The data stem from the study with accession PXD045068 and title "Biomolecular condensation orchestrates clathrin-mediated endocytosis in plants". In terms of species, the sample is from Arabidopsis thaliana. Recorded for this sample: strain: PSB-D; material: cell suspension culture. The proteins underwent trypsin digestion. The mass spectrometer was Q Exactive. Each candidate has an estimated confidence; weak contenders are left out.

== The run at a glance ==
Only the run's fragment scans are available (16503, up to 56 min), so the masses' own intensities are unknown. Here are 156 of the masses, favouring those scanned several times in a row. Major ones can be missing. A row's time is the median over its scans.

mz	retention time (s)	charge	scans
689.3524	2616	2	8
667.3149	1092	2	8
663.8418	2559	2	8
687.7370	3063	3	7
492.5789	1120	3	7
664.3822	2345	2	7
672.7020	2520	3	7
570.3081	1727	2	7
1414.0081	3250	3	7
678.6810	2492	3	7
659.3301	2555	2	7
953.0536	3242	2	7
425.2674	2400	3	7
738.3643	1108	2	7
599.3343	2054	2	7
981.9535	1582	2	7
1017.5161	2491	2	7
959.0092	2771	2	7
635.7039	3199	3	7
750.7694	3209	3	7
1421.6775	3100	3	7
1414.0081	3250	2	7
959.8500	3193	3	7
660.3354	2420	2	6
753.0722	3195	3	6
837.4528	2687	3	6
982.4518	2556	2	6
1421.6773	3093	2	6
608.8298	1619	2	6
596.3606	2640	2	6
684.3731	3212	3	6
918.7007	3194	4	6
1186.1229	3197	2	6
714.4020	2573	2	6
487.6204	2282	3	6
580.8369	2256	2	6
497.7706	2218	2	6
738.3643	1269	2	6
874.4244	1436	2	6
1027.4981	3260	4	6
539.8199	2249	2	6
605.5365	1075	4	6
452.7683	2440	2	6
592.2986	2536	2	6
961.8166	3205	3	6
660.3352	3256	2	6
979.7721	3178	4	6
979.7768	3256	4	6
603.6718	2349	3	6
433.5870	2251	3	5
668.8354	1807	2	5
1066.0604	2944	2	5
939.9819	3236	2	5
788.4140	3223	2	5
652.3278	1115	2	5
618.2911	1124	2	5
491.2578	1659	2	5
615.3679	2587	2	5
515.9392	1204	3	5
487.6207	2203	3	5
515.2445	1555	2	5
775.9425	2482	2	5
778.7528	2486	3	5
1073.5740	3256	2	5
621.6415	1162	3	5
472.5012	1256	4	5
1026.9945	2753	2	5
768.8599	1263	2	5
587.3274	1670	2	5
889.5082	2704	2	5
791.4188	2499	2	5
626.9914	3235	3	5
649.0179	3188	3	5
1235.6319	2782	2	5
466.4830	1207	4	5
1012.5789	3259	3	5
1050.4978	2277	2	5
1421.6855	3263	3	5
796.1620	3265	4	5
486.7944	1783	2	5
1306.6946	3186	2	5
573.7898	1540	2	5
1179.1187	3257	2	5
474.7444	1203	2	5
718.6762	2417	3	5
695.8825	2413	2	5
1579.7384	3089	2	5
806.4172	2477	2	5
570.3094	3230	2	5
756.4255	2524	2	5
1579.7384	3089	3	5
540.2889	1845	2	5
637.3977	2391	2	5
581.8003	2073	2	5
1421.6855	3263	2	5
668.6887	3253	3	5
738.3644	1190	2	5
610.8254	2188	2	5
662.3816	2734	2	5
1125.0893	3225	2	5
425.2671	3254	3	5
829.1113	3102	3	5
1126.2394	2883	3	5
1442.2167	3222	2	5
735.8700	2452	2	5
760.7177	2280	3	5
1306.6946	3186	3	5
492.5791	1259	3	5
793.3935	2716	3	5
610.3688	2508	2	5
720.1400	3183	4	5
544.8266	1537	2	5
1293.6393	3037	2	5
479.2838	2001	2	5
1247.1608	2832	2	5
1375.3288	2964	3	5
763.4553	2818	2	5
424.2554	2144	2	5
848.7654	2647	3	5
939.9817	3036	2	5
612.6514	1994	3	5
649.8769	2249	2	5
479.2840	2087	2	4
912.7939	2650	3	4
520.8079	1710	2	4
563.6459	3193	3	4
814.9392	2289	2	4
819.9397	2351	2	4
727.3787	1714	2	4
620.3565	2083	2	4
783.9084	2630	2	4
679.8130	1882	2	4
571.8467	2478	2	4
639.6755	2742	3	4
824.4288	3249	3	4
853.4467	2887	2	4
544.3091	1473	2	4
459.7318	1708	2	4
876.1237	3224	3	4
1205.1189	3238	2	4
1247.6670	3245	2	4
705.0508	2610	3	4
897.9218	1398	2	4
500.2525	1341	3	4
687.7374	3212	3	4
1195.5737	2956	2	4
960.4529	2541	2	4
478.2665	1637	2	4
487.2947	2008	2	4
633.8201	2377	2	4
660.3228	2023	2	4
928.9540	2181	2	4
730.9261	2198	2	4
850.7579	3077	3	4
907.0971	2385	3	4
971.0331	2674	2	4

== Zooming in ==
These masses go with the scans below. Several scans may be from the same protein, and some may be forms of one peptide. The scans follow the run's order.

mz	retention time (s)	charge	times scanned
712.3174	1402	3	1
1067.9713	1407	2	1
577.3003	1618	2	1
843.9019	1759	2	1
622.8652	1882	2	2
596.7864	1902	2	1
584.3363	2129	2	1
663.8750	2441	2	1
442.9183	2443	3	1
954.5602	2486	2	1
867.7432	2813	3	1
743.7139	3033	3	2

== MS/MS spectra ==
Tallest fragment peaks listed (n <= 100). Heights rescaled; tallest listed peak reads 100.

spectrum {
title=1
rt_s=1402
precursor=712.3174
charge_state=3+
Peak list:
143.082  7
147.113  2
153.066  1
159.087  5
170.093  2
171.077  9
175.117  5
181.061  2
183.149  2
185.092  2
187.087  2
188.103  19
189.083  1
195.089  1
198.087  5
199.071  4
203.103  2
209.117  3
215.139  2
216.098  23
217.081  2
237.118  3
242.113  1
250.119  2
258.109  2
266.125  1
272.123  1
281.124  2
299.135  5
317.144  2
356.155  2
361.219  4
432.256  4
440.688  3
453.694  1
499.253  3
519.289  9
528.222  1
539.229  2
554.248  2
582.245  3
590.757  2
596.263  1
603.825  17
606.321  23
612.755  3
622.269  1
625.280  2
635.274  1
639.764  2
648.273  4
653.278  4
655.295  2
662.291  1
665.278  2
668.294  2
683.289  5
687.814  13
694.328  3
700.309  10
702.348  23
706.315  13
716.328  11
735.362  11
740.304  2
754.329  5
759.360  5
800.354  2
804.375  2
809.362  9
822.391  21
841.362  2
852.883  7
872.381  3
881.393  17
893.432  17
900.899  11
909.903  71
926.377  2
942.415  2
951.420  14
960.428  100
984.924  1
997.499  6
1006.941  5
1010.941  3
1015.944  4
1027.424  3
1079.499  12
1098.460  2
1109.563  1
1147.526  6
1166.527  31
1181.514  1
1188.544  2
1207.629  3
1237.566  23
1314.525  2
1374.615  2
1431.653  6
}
Fragment matches:
m/z 175.117: y1+ +R
m/z 361.219: y3+ +SV
m/z 432.256: y4+ +A
m/z 519.289: y5+ +S
m/z 606.321: y6+ +S
m/z 735.362: y7+ +E
m/z 822.391: y8+ +S
m/z 893.432: y9+ +A
m/z 1079.499: y11+ +GE
m/z 1166.527: y12+ +S
m/z 1237.566: y13+ +A
m/z 1374.615: y14+ +H
m/z 687.814: y14++
m/z 1431.653: y15+ +G
m/z 716.328: y15++
m/z 809.362: y16++ +W
m/z 852.883: y17++ +S
m/z 881.393: y18++ +G
m/z 909.903: y19++ +G
m/z 960.428: y20++ +T
m/z 1010.941: y21++ +T
m/z 216.098: b2+ +NT
m/z 317.144: b3+ +T
m/z 804.375: y8-H2O+
m/z 800.354: y16-H2O++
m/z 872.381: y18-H2O++
m/z 900.899: y19-H2O++
m/z 198.087: b2-H2O+
m/z 199.071: b2-NH3+
m/z 299.135: b3-H2O+
m/z 356.155: b4-H2O+
m/z 440.688: b9-H2O++
m/z 612.755: b13-H2O++
m/z 648.273: b14-H2O++
m/z 188.103: a2+
m/z 706.315: p-H2O+++
m/z 185.092: int(TT-H2O)
m/z 195.089: int(GH)
m/z 203.103: int(TT)
m/z 217.081: int(SE)
m/z 258.109: int(GEA)
m/z 266.125: int(GHA)
Call: NTTGGSWGHASGEASESSASVR [high]
From: Protein MODIFIED TRANSPORT TO THE VACUOLE 1 (MTV1, Q9C5H4)

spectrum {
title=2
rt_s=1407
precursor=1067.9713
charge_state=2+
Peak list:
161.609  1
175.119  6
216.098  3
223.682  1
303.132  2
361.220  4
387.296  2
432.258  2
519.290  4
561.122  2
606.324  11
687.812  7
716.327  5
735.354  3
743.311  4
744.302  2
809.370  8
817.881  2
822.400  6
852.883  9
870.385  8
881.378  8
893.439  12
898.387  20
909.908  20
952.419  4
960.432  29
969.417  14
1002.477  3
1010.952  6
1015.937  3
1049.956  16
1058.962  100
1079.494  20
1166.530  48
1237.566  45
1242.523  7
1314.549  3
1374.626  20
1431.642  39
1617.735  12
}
The same neutral mass as scan 1, in a different charge state and at about the same time. Recurring here: that scan's y15+, y15++, y16++, y17++, y18++, y19++, y20++ and y21++.
Fragment matches:
m/z 175.119: y1+ +R
m/z 361.220: y3+ +SV
m/z 432.258: y4+ +A
m/z 519.290: y5+ +S
m/z 606.324: y6+ +S
m/z 735.354: y7+ +E
m/z 822.400: y8+ +S
m/z 893.439: y9+ +A
m/z 1079.494: y11+ +GE
m/z 1166.530: y12+ +S
m/z 1237.566: y13+ +A
m/z 1374.626: y14+ +H
m/z 687.812: y14++
m/z 1431.642: y15+ +G
m/z 716.327: y15++
m/z 1617.735: y16+ +W
m/z 809.370: y16++
m/z 852.883: y17++ +S
m/z 881.378: y18++ +G
m/z 909.908: y19++ +G
m/z 960.432: y20++ +T
m/z 1010.952: y21++ +T
m/z 216.098: b2+ +NT
m/z 898.387: b9+
m/z 969.417: b10+ +A
m/z 1242.523: b13+ +SGE
m/z 743.311: b8-H2O+
m/z 744.302: b8-NH3+
m/z 870.385: a9+
m/z 1058.962: p-H2O++
m/z 303.132: int(TGGS)
Call: NTTGGSWGHASGEASESSASVR [high]
From: Protein MODIFIED TRANSPORT TO THE VACUOLE 1 (MTV1, Q9C5H4)

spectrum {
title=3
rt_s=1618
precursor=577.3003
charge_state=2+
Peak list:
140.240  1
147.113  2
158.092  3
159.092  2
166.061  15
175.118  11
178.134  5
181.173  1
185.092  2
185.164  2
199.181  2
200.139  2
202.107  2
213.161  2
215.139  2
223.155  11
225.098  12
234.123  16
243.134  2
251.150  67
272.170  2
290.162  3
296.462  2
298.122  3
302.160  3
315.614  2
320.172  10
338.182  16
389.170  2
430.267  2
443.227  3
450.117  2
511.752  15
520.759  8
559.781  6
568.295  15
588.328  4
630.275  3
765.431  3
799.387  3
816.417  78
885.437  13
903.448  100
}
Fragment matches:
m/z 175.118: y1+ +R
m/z 588.328: y4+ +WQV
m/z 816.417: y6+ +PM
m/z 903.448: y7+ +S
m/z 520.759: y8++ +H
m/z 251.150: b2+ +LH
m/z 338.182: b3+ +S
m/z 158.092: y1-NH3+
m/z 799.387: y6-NH3+
m/z 885.437: y7-H2O+
m/z 443.227: y7-H2O++
m/z 511.752: y8-H2O++
m/z 320.172: b3-H2O+
m/z 223.155: a2+
m/z 568.295: p-H2O++
m/z 185.092: int(SP)
m/z 225.098: int(HS)
m/z 159.092: W immonium
Call: LHSPMWQVR [high]
From: Protein MODIFIED TRANSPORT TO THE VACUOLE 1 (MTV1, Q9C5H4)

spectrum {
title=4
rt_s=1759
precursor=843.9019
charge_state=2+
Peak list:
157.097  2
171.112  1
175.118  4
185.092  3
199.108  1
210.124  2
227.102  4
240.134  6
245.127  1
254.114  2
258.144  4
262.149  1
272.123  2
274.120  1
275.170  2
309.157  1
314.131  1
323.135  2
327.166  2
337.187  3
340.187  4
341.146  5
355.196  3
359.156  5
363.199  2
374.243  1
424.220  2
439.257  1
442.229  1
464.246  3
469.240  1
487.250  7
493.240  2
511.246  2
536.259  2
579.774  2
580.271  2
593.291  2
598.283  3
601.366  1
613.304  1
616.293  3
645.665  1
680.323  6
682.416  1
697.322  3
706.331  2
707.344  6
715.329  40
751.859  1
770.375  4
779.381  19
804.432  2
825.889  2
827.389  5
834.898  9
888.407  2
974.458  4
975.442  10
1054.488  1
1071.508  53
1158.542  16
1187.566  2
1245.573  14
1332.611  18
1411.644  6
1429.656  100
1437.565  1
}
Fragment matches:
m/z 175.118: y1+ +R
m/z 262.149: y2+ +S
m/z 363.199: y3+ +T
m/z 464.246: y4+ +T
m/z 593.291: y5+ +E
m/z 680.323: y6+ +S
m/z 827.389: y7+ +F
m/z 974.458: y8+ +F
m/z 1071.508: y9+ +P
m/z 536.259: y9++
m/z 1158.542: y10+ +S
m/z 579.774: y10++
m/z 1245.573: y11+ +S
m/z 1332.611: y12+ +S
m/z 1429.656: y13+ +P
m/z 715.329: y13++
m/z 779.381: y14++ +K
m/z 258.144: b2+ +[Acetyl]-SK
m/z 355.196: b3+ +P
m/z 442.229: b4+ +S
m/z 616.293: b6+ +SS
m/z 245.127: y2-NH3+
m/z 1054.488: y9-NH3+
m/z 1411.644: y13-H2O+
m/z 706.331: y13-H2O++
m/z 770.375: y14-H2O++
m/z 240.134: b2-H2O+
m/z 337.187: b3-H2O+
m/z 424.220: b4-H2O+
m/z 511.246: b5-H2O+
m/z 598.283: b6-H2O+
m/z 834.898: p-H2O++
m/z 157.097: int(PS-CO)
m/z 185.092: int(PS)
m/z 254.114: int(PSS-H2O)
m/z 272.123: int(PSS)
m/z 359.156: int(PSSS)
Call: [Acetyl]-SKPSSSPFFSETTSR [high]
From: Protein ecdysoneless homolog (At5g65490, Q9LSM5)

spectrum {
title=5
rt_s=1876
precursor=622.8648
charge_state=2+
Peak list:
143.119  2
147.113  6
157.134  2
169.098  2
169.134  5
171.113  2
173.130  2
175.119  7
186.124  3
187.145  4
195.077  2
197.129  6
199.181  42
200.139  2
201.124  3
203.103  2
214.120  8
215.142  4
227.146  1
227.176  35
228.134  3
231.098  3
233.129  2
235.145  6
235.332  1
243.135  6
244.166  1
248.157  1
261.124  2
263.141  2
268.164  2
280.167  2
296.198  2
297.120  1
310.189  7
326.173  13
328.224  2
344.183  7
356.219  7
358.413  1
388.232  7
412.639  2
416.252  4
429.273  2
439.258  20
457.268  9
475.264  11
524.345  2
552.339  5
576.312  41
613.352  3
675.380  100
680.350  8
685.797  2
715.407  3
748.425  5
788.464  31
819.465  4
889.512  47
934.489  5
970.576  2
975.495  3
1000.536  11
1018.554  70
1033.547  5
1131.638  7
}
Fragment matches:
m/z 175.119: y1+ +R
m/z 388.232: y4+ +GGV
m/z 475.264: y5+ +S
m/z 576.312: y6+ +T
m/z 675.380: y7+ +V
m/z 788.464: y8+ +I
m/z 889.512: y9+ +T
m/z 1018.554: y10+ +E
m/z 1131.638: y11+ +L
m/z 227.176: b2+ +LL
m/z 356.219: b3+ +E
m/z 457.268: b4+ +T
m/z 1000.536: y10-H2O+
m/z 439.258: b4-H2O+
m/z 552.339: b5-H2O+
m/z 199.181: a2+
m/z 328.224: a3+
m/z 429.273: a4+
m/z 173.130: int(VT-CO)
m/z 201.124: int(VT)
m/z 203.103: int(ET-CO)
m/z 214.120: int(GGV)
m/z 231.098: int(ET)
m/z 243.135: int(LE)
m/z 326.173: int(LET-H2O)
m/z 344.183: int(LET)
Call: LLETIVTSGGVR [high]
From: Protein MODIFIED TRANSPORT TO THE VACUOLE 1 (MTV1, Q9C5H4)

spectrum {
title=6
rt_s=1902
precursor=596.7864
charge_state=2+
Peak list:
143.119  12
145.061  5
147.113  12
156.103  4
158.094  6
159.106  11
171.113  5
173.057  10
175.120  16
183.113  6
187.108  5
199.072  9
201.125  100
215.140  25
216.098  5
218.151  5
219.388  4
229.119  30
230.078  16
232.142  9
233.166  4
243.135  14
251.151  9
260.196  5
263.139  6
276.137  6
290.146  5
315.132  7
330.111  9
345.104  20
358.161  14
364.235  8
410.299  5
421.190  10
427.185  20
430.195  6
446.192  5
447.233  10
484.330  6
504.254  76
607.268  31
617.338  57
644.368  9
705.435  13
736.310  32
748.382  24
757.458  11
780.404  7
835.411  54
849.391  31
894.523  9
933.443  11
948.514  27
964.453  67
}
Fragment matches:
m/z 175.120: y1+ +R
m/z 232.142: y2+ +G
m/z 447.233: y4+ +SQ
m/z 504.254: y5+ +G
m/z 617.338: y6+ +L
m/z 748.382: y7+ +M
m/z 835.411: y8+ +S
m/z 964.453: y9+ +E
m/z 229.119: b2+ +DI
m/z 358.161: b3+ +E
m/z 158.094: y1-NH3+
m/z 427.185: b4-H2O+
m/z 201.125: a2+
m/z 143.119: int(LG-CO)
m/z 145.061: int(GS)
m/z 171.113: int(LG)
m/z 215.140: int(IE-CO)
m/z 216.098: int(SQ)
m/z 243.135: int(IE)
Call: DIESMLGSQGR [high]
From: Protein ecdysoneless homolog (At5g65490, Q9LSM5)

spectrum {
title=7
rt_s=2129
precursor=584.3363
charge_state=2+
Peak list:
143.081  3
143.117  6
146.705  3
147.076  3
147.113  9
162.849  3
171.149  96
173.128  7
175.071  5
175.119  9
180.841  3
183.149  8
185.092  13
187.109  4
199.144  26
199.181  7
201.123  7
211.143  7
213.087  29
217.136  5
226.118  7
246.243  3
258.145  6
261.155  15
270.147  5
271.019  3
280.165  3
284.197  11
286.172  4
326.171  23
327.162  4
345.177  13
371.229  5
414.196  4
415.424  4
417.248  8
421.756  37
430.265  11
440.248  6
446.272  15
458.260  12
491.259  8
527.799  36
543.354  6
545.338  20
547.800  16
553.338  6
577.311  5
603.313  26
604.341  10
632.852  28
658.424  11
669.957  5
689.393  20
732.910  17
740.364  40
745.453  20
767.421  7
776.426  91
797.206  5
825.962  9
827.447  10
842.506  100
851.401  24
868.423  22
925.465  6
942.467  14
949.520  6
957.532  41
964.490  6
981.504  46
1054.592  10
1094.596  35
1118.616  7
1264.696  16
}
Fragment matches:
m/z 175.119: y1+ +R
m/z 446.272: y4+ +ASL
m/z 545.338: y5+ +V
m/z 658.424: y6+ +L
m/z 745.453: y7+ +S
m/z 842.506: y8+ +P
m/z 421.756: y8++
m/z 957.532: y9+ +D
m/z 1054.592: y10+ +P
m/z 527.799: y10++
m/z 211.143: b2+ +LP
m/z 326.171: b3+ +D
m/z 183.149: a2+
m/z 258.145: int(VAS)
m/z 284.197: int(LVA)
m/z 371.229: int(SLVA)
Call: LPDPSLVASLR [fairly high]
From: Protein ecdysoneless homolog (At5g65490, Q9LSM5)

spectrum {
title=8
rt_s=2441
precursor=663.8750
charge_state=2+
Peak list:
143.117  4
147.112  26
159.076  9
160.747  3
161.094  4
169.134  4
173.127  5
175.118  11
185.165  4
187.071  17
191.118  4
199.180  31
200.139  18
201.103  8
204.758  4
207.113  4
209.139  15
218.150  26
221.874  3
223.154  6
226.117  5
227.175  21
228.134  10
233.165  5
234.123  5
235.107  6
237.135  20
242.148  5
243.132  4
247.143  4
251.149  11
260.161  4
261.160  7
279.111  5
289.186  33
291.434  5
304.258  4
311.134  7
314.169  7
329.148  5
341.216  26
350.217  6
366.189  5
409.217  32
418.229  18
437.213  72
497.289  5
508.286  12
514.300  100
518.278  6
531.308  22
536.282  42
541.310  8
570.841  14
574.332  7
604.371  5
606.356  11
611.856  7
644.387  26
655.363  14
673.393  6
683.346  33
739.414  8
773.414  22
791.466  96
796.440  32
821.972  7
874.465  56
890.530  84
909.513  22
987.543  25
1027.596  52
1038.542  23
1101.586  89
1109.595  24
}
Fragment matches:
m/z 147.112: y1+ +K
m/z 218.150: y2+ +A
m/z 289.186: y3+ +A
m/z 418.229: y4+ +E
m/z 531.308: y5+ +L
m/z 644.387: y6+ +I
m/z 791.466: y7+ +F
m/z 890.530: y8+ +V
m/z 1027.596: y9+ +H
m/z 514.300: y9++
m/z 570.841: y10++ +L
m/z 606.356: y11++ +A
m/z 187.071: b2+ +DA
m/z 437.213: b4+ +LH
m/z 536.282: b5+ +V
m/z 683.346: b6+ +F
m/z 796.440: b7+ +I
m/z 909.513: b8+ +L
m/z 1038.542: b9+ +E
m/z 1109.595: b10+ +A
m/z 200.139: y2-H2O+
m/z 518.278: b5-H2O+
m/z 159.076: a2+
m/z 409.217: a4+
m/z 508.286: a5+
m/z 655.363: p-NH3++
m/z 209.139: int(HV-CO)
m/z 223.154: int(LH-CO)
m/z 233.165: int(FI-CO)
m/z 237.135: int(HV)
m/z 243.132: int(LE)
m/z 247.143: int(VF)
m/z 251.149: int(LH)
m/z 261.160: int(FI)
m/z 314.169: int(LEA)
m/z 350.217: int(LHV)
m/z 497.289: int(LHVF)
Call: DALHVFILEAAK [high]
From: Protein MODIFIED TRANSPORT TO THE VACUOLE 1 (MTV1, Q9C5H4)
Looks chimeric with: IINLTELELNR (2+, m/z 664.38): y1+ 175.118, b2+ 227.175, b3+ 341.216, y6+ 773.414, y7+ 874.465, y8+ 987.543, y9+ 1101.586

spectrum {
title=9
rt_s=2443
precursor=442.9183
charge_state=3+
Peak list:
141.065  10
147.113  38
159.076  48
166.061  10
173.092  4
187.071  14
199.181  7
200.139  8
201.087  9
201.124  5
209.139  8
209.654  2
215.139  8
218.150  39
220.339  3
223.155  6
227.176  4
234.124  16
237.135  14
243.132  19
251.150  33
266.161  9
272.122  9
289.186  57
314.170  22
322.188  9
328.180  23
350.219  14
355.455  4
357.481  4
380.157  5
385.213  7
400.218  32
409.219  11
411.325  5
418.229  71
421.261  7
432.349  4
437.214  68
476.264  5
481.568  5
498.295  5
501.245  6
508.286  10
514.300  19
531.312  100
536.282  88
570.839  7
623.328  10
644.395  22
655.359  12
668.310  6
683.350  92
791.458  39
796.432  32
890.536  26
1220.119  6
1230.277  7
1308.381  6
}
Same neutral mass as scan 8, in a different charge state and at about the same time. Shared peaks include that scan's y3+, y4+, y5+, y6+, y7+, y8+, y9++ and y10++.
Fragment matches:
m/z 147.113: y1+ +K
m/z 218.150: y2+ +A
m/z 289.186: y3+ +A
m/z 418.229: y4+ +E
m/z 531.312: y5+ +L
m/z 266.161: y5++
m/z 644.395: y6+ +I
m/z 791.458: y7+ +F
m/z 890.536: y8+ +V
m/z 514.300: y9++ +H
m/z 570.839: y10++ +L
m/z 187.071: b2+ +DA
m/z 437.214: b4+ +LH
m/z 536.282: b5+ +V
m/z 683.350: b6+ +F
m/z 796.432: b7+ +I
m/z 200.139: y2-H2O+
m/z 201.124: y2-NH3+
m/z 400.218: y4-H2O+
m/z 159.076: a2+
m/z 409.219: a4+
m/z 508.286: a5+
m/z 655.359: a6+
m/z 173.092: int(EA-CO)
m/z 199.181: int(IL-CO)
m/z 201.087: int(EA)
m/z 209.139: int(HV-CO)
m/z 215.139: int(LE-CO)
m/z 223.155: int(LH-CO)
m/z 227.176: int(IL)
m/z 237.135: int(HV)
m/z 243.132: int(LE)
m/z 251.150: int(LH)
m/z 272.122: int(EAA)
m/z 314.170: int(LEA)
m/z 322.188: int(ALH)
m/z 350.219: int(LHV)
Call: DALHVFILEAAK [high]
From: Protein MODIFIED TRANSPORT TO THE VACUOLE 1 (MTV1, Q9C5H4)

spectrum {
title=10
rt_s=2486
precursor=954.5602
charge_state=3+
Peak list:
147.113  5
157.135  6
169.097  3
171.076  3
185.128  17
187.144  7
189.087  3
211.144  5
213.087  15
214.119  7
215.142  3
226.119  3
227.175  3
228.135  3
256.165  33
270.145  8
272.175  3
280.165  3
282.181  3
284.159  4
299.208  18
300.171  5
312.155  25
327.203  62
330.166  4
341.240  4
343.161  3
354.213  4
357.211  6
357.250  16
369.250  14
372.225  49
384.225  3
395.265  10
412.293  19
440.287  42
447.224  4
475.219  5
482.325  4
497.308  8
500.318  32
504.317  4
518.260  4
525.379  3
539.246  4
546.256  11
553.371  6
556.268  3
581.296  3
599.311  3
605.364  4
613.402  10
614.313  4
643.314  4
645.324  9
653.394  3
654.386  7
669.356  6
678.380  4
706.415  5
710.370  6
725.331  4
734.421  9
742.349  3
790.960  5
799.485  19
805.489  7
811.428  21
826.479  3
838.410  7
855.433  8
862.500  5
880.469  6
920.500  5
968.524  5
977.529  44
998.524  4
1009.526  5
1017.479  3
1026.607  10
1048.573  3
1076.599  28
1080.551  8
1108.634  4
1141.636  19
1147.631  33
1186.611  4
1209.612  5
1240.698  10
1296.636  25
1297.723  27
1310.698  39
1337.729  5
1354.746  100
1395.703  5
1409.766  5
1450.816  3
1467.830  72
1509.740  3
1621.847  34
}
Fragment matches: nothing assigned
Call: unknown
Part of the spectrum fits: LAAAILGGVDNIWIKPGAK (2+, m/z 954.06): y1+ 147.113, b2+ 185.128, b3+ 256.165, b4+ 327.203, y4+ 372.225, b5+ 440.287, y5+ 500.318, b6+ 553.371, y6+ 613.402, y7+ 799.485, y9+ 1026.607, b12+ 1108.634, y10+ 1141.636, y11+ 1240.698, y12+ 1297.723, y13+ 1354.746, y14+ 1467.830

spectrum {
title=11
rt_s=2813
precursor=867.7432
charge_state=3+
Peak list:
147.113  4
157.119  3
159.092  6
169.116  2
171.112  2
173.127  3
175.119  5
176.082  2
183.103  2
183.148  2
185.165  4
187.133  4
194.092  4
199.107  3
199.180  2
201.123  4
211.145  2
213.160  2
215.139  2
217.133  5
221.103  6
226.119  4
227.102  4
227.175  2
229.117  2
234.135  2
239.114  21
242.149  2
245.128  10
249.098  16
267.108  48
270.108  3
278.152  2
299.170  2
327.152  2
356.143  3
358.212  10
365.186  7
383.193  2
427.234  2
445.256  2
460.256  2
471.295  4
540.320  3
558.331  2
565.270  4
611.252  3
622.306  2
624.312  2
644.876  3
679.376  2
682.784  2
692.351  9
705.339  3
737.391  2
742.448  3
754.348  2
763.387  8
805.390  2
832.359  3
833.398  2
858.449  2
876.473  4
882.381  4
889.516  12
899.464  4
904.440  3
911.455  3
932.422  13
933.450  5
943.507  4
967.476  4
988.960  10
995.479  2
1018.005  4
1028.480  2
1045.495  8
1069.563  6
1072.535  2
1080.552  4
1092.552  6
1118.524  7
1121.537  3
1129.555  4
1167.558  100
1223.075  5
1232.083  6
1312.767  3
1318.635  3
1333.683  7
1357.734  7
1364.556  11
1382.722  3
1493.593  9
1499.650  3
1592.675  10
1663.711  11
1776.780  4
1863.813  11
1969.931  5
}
Fragment matches:
m/z 147.113: y1+ +K
m/z 278.152: y2+ +M
m/z 365.186: y3+ +S
m/z 611.252: y5+ +MD
m/z 882.381: y7+ +RD
m/z 1364.556: y11+
m/z 682.784: y11++
m/z 1493.593: y12+ +E
m/z 1592.675: y13+ +V
m/z 1663.711: y14+ +A
m/z 832.359: y14++
m/z 1776.780: y15+ +L
m/z 1863.813: y16+ +S
m/z 932.422: y16++
m/z 988.960: y17++ +I
m/z 1045.495: y18++ +L
m/z 1167.558: y20++ +PF
m/z 1232.083: y21++ +E
m/z 267.108: b2+ +HE
m/z 624.312: b5+ +PFL
m/z 737.391: b6+ +I
m/z 995.479: b17++
m/z 1118.524: b19++ +MD
m/z 1223.075: y21-H2O++
m/z 249.098: b2-H2O+
m/z 460.256: b8-H2O++
m/z 239.114: a2+
m/z 171.112: int(AV)
m/z 173.127: int(IS-CO)
m/z 199.107: int(EP-CO)
m/z 199.180: int(LI-CO)
m/z 201.123: int(IS)
m/z 217.133: int(PF-CO)
m/z 227.102: int(EP)
m/z 227.175: int(LI)
m/z 229.117: int(VE)
m/z 245.128: int(PF)
m/z 358.212: int(PFL)
m/z 471.295: int(PFLI)
m/z 558.331: int(PFLIS)
Call: HEPFLISLAVEGFYDRDMDSMK via the M+1 peak [high]
From: Protein ecdysoneless homolog (At5g65490, Q9LSM5)

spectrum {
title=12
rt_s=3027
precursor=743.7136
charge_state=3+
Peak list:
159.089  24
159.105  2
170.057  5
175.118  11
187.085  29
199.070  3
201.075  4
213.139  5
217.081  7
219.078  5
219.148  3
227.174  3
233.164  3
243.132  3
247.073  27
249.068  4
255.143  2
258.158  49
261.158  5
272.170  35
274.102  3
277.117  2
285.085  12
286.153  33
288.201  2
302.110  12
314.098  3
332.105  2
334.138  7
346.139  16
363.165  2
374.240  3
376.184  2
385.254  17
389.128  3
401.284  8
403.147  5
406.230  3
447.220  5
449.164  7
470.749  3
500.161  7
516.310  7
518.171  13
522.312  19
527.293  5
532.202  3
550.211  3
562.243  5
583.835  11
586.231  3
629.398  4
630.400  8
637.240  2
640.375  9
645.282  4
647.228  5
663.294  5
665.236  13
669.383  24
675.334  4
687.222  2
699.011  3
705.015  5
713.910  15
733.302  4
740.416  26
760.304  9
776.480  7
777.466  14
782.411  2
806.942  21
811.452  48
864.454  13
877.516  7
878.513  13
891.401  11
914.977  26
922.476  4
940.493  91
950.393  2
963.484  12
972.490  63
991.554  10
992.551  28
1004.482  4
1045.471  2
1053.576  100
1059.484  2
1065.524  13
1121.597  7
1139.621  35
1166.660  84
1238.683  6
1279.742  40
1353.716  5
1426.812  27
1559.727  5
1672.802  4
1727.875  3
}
Fragment matches:
m/z 175.118: y1+ +R
m/z 272.170: y2+ +P
m/z 385.254: y3+ +L
m/z 522.312: y4+ +H
m/z 669.383: y5+ +F
m/z 740.416: y6+ +A
m/z 811.452: y7+ +A
m/z 406.230: y7++
m/z 940.493: y8+ +E
m/z 470.749: y8++
m/z 1053.576: y9+ +I
m/z 527.293: y9++
m/z 1166.660: y10+ +L
m/z 583.835: y10++
m/z 1279.742: y11+ +L
m/z 640.375: y11++
m/z 1426.812: y12+ +F
m/z 713.910: y12++
m/z 806.942: y14++ +GE
m/z 864.454: y15++ +D
m/z 914.977: y16++ +T
m/z 972.490: y17++ +D
m/z 1065.524: y18++ +W
m/z 286.153: b2+ +VW
m/z 255.143: y2-NH3+
m/z 922.476: y8-H2O+
m/z 963.484: y17-H2O++
m/z 258.158: a2+
m/z 199.070: int(DT-H2O)
m/z 217.081: int(DT)
m/z 227.174: int(LL)
m/z 233.164: int(FL-CO)
m/z 243.132: int(IE)
m/z 261.158: int(FL)
m/z 274.102: int(TDG)
m/z 277.117: int(EF)
m/z 302.110: int(WD)
m/z 314.098: int(DTD-H2O)
m/z 332.105: int(DTD)
m/z 334.138: int(GEF)
m/z 374.240: int(FLL)
m/z 389.128: int(DTDG)
m/z 447.220: int(GEFL)
m/z 449.164: int(DGEF)
m/z 159.089: W immonium
Call: VWDTDGEFLLIEAAFHLPR [high]
From: Protein ecdysoneless homolog (At5g65490, Q9LSM5)
Looks chimeric with: MDVFNTFIDLLR (2+, m/z 742.38): b2+ 247.073, y2+ 288.201, b3+ 346.139, y3+ 401.284, y4+ 516.310, y5+ 629.398, y8+ 991.554

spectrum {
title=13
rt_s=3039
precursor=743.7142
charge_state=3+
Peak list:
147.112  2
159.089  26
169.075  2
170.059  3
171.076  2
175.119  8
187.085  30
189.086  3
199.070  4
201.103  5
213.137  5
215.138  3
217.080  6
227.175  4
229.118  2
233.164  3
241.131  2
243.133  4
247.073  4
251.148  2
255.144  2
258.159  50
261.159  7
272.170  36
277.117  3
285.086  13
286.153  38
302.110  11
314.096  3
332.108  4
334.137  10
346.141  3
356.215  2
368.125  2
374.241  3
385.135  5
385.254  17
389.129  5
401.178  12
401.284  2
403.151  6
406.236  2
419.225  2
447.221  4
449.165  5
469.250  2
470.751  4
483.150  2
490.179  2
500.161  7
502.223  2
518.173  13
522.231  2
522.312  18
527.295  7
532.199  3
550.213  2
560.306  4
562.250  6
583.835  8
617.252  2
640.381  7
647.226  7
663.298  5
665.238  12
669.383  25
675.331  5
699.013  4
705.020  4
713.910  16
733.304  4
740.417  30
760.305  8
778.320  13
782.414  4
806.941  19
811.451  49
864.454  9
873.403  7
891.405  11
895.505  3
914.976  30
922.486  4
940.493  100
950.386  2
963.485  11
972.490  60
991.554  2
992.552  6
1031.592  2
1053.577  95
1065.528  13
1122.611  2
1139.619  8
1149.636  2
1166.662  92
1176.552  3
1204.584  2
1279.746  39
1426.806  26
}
The same precursor as scan 12 and at about the same time. Recurring here: that scan's y11++, y12+, y12++, y14++, y15++, y16++, y17++ and y18++.
Fragment matches:
m/z 175.119: y1+ +R
m/z 272.170: y2+ +P
m/z 385.254: y3+ +L
m/z 522.312: y4+ +H
m/z 669.383: y5+ +F
m/z 740.417: y6+ +A
m/z 811.451: y7+ +A
m/z 940.493: y8+ +E
m/z 470.751: y8++
m/z 1053.577: y9+ +I
m/z 527.295: y9++
m/z 1166.662: y10+ +L
m/z 583.835: y10++
m/z 1279.746: y11+ +L
m/z 640.381: y11++
m/z 1426.806: y12+ +F
m/z 713.910: y12++
m/z 806.941: y14++ +GE
m/z 864.454: y15++ +D
m/z 914.976: y16++ +T
m/z 972.490: y17++ +D
m/z 1065.528: y18++ +W
m/z 286.153: b2+ +VW
m/z 401.178: b3+ +D
m/z 502.223: b4+ +T
m/z 617.252: b5+ +D
m/z 950.386: b8+ +GEF
m/z 1176.552: b10+ +LL
m/z 255.144: y2-NH3+
m/z 922.486: y8-H2O+
m/z 1149.636: y10-NH3+
m/z 963.485: y17-H2O++
m/z 258.159: a2+
m/z 189.086: int(DT-CO)
m/z 199.070: int(DT-H2O)
m/z 215.138: int(IE-CO)
m/z 217.080: int(DT)
m/z 227.175: int(LL)
m/z 233.164: int(FL-CO)
m/z 243.133: int(IE)
m/z 251.148: int(HL)
m/z 261.159: int(FL)
m/z 277.117: int(EF)
m/z 302.110: int(WD)
m/z 314.096: int(DTD-H2O)
m/z 332.108: int(DTD)
m/z 334.137: int(GEF)
m/z 356.215: int(LIE)
m/z 374.241: int(FLL)
m/z 389.129: int(DTDG)
m/z 447.221: int(GEFL)
m/z 449.165: int(DGEF)
m/z 469.250: int(AFHL)
m/z 159.089: W immonium
Call: VWDTDGEFLLIEAAFHLPR [high]
From: Protein ecdysoneless homolog (At5g65490, Q9LSM5)

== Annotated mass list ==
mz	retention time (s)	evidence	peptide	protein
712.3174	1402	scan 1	NTTGGSWGHASGEASESSASVR	MTV1
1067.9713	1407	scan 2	NTTGGSWGHASGEASESSASVR	MTV1
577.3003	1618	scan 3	LHSPMWQVR	MTV1
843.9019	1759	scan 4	[Acetyl]-SKPSSSPFFSETTSR	At5g65490
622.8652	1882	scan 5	LLETIVTSGGVR	MTV1
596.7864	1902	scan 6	DIESMLGSQGR	At5g65490
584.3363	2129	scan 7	LPDPSLVASLR	At5g65490
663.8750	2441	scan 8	DALHVFILEAAK	MTV1
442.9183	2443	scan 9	DALHVFILEAAK	MTV1
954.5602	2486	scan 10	unassigned	-
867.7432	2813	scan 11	HEPFLISLAVEGFYDRDMDSMK via the M+1 peak	At5g65490
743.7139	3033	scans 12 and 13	VWDTDGEFLLIEAAFHLPR	At5g65490

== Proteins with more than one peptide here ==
- Scans 1, 2, 3, 5, 8 and 9: 4 peptides of Protein MODIFIED TRANSPORT TO THE VACUOLE 1 (MTV1, Q9C5H4). These scans cover residues 236-257, 267-278, 284-295 and 309-317 of its 690 residues.
- Scans 4, 6, 7, 11, 12 and 13: 5 peptides of Protein ecdysoneless homolog (At5g65490, Q9LSM5). These scans cover residues 2-16, 116-134, 160-170, 221-242 and 500-510 of its 643 residues.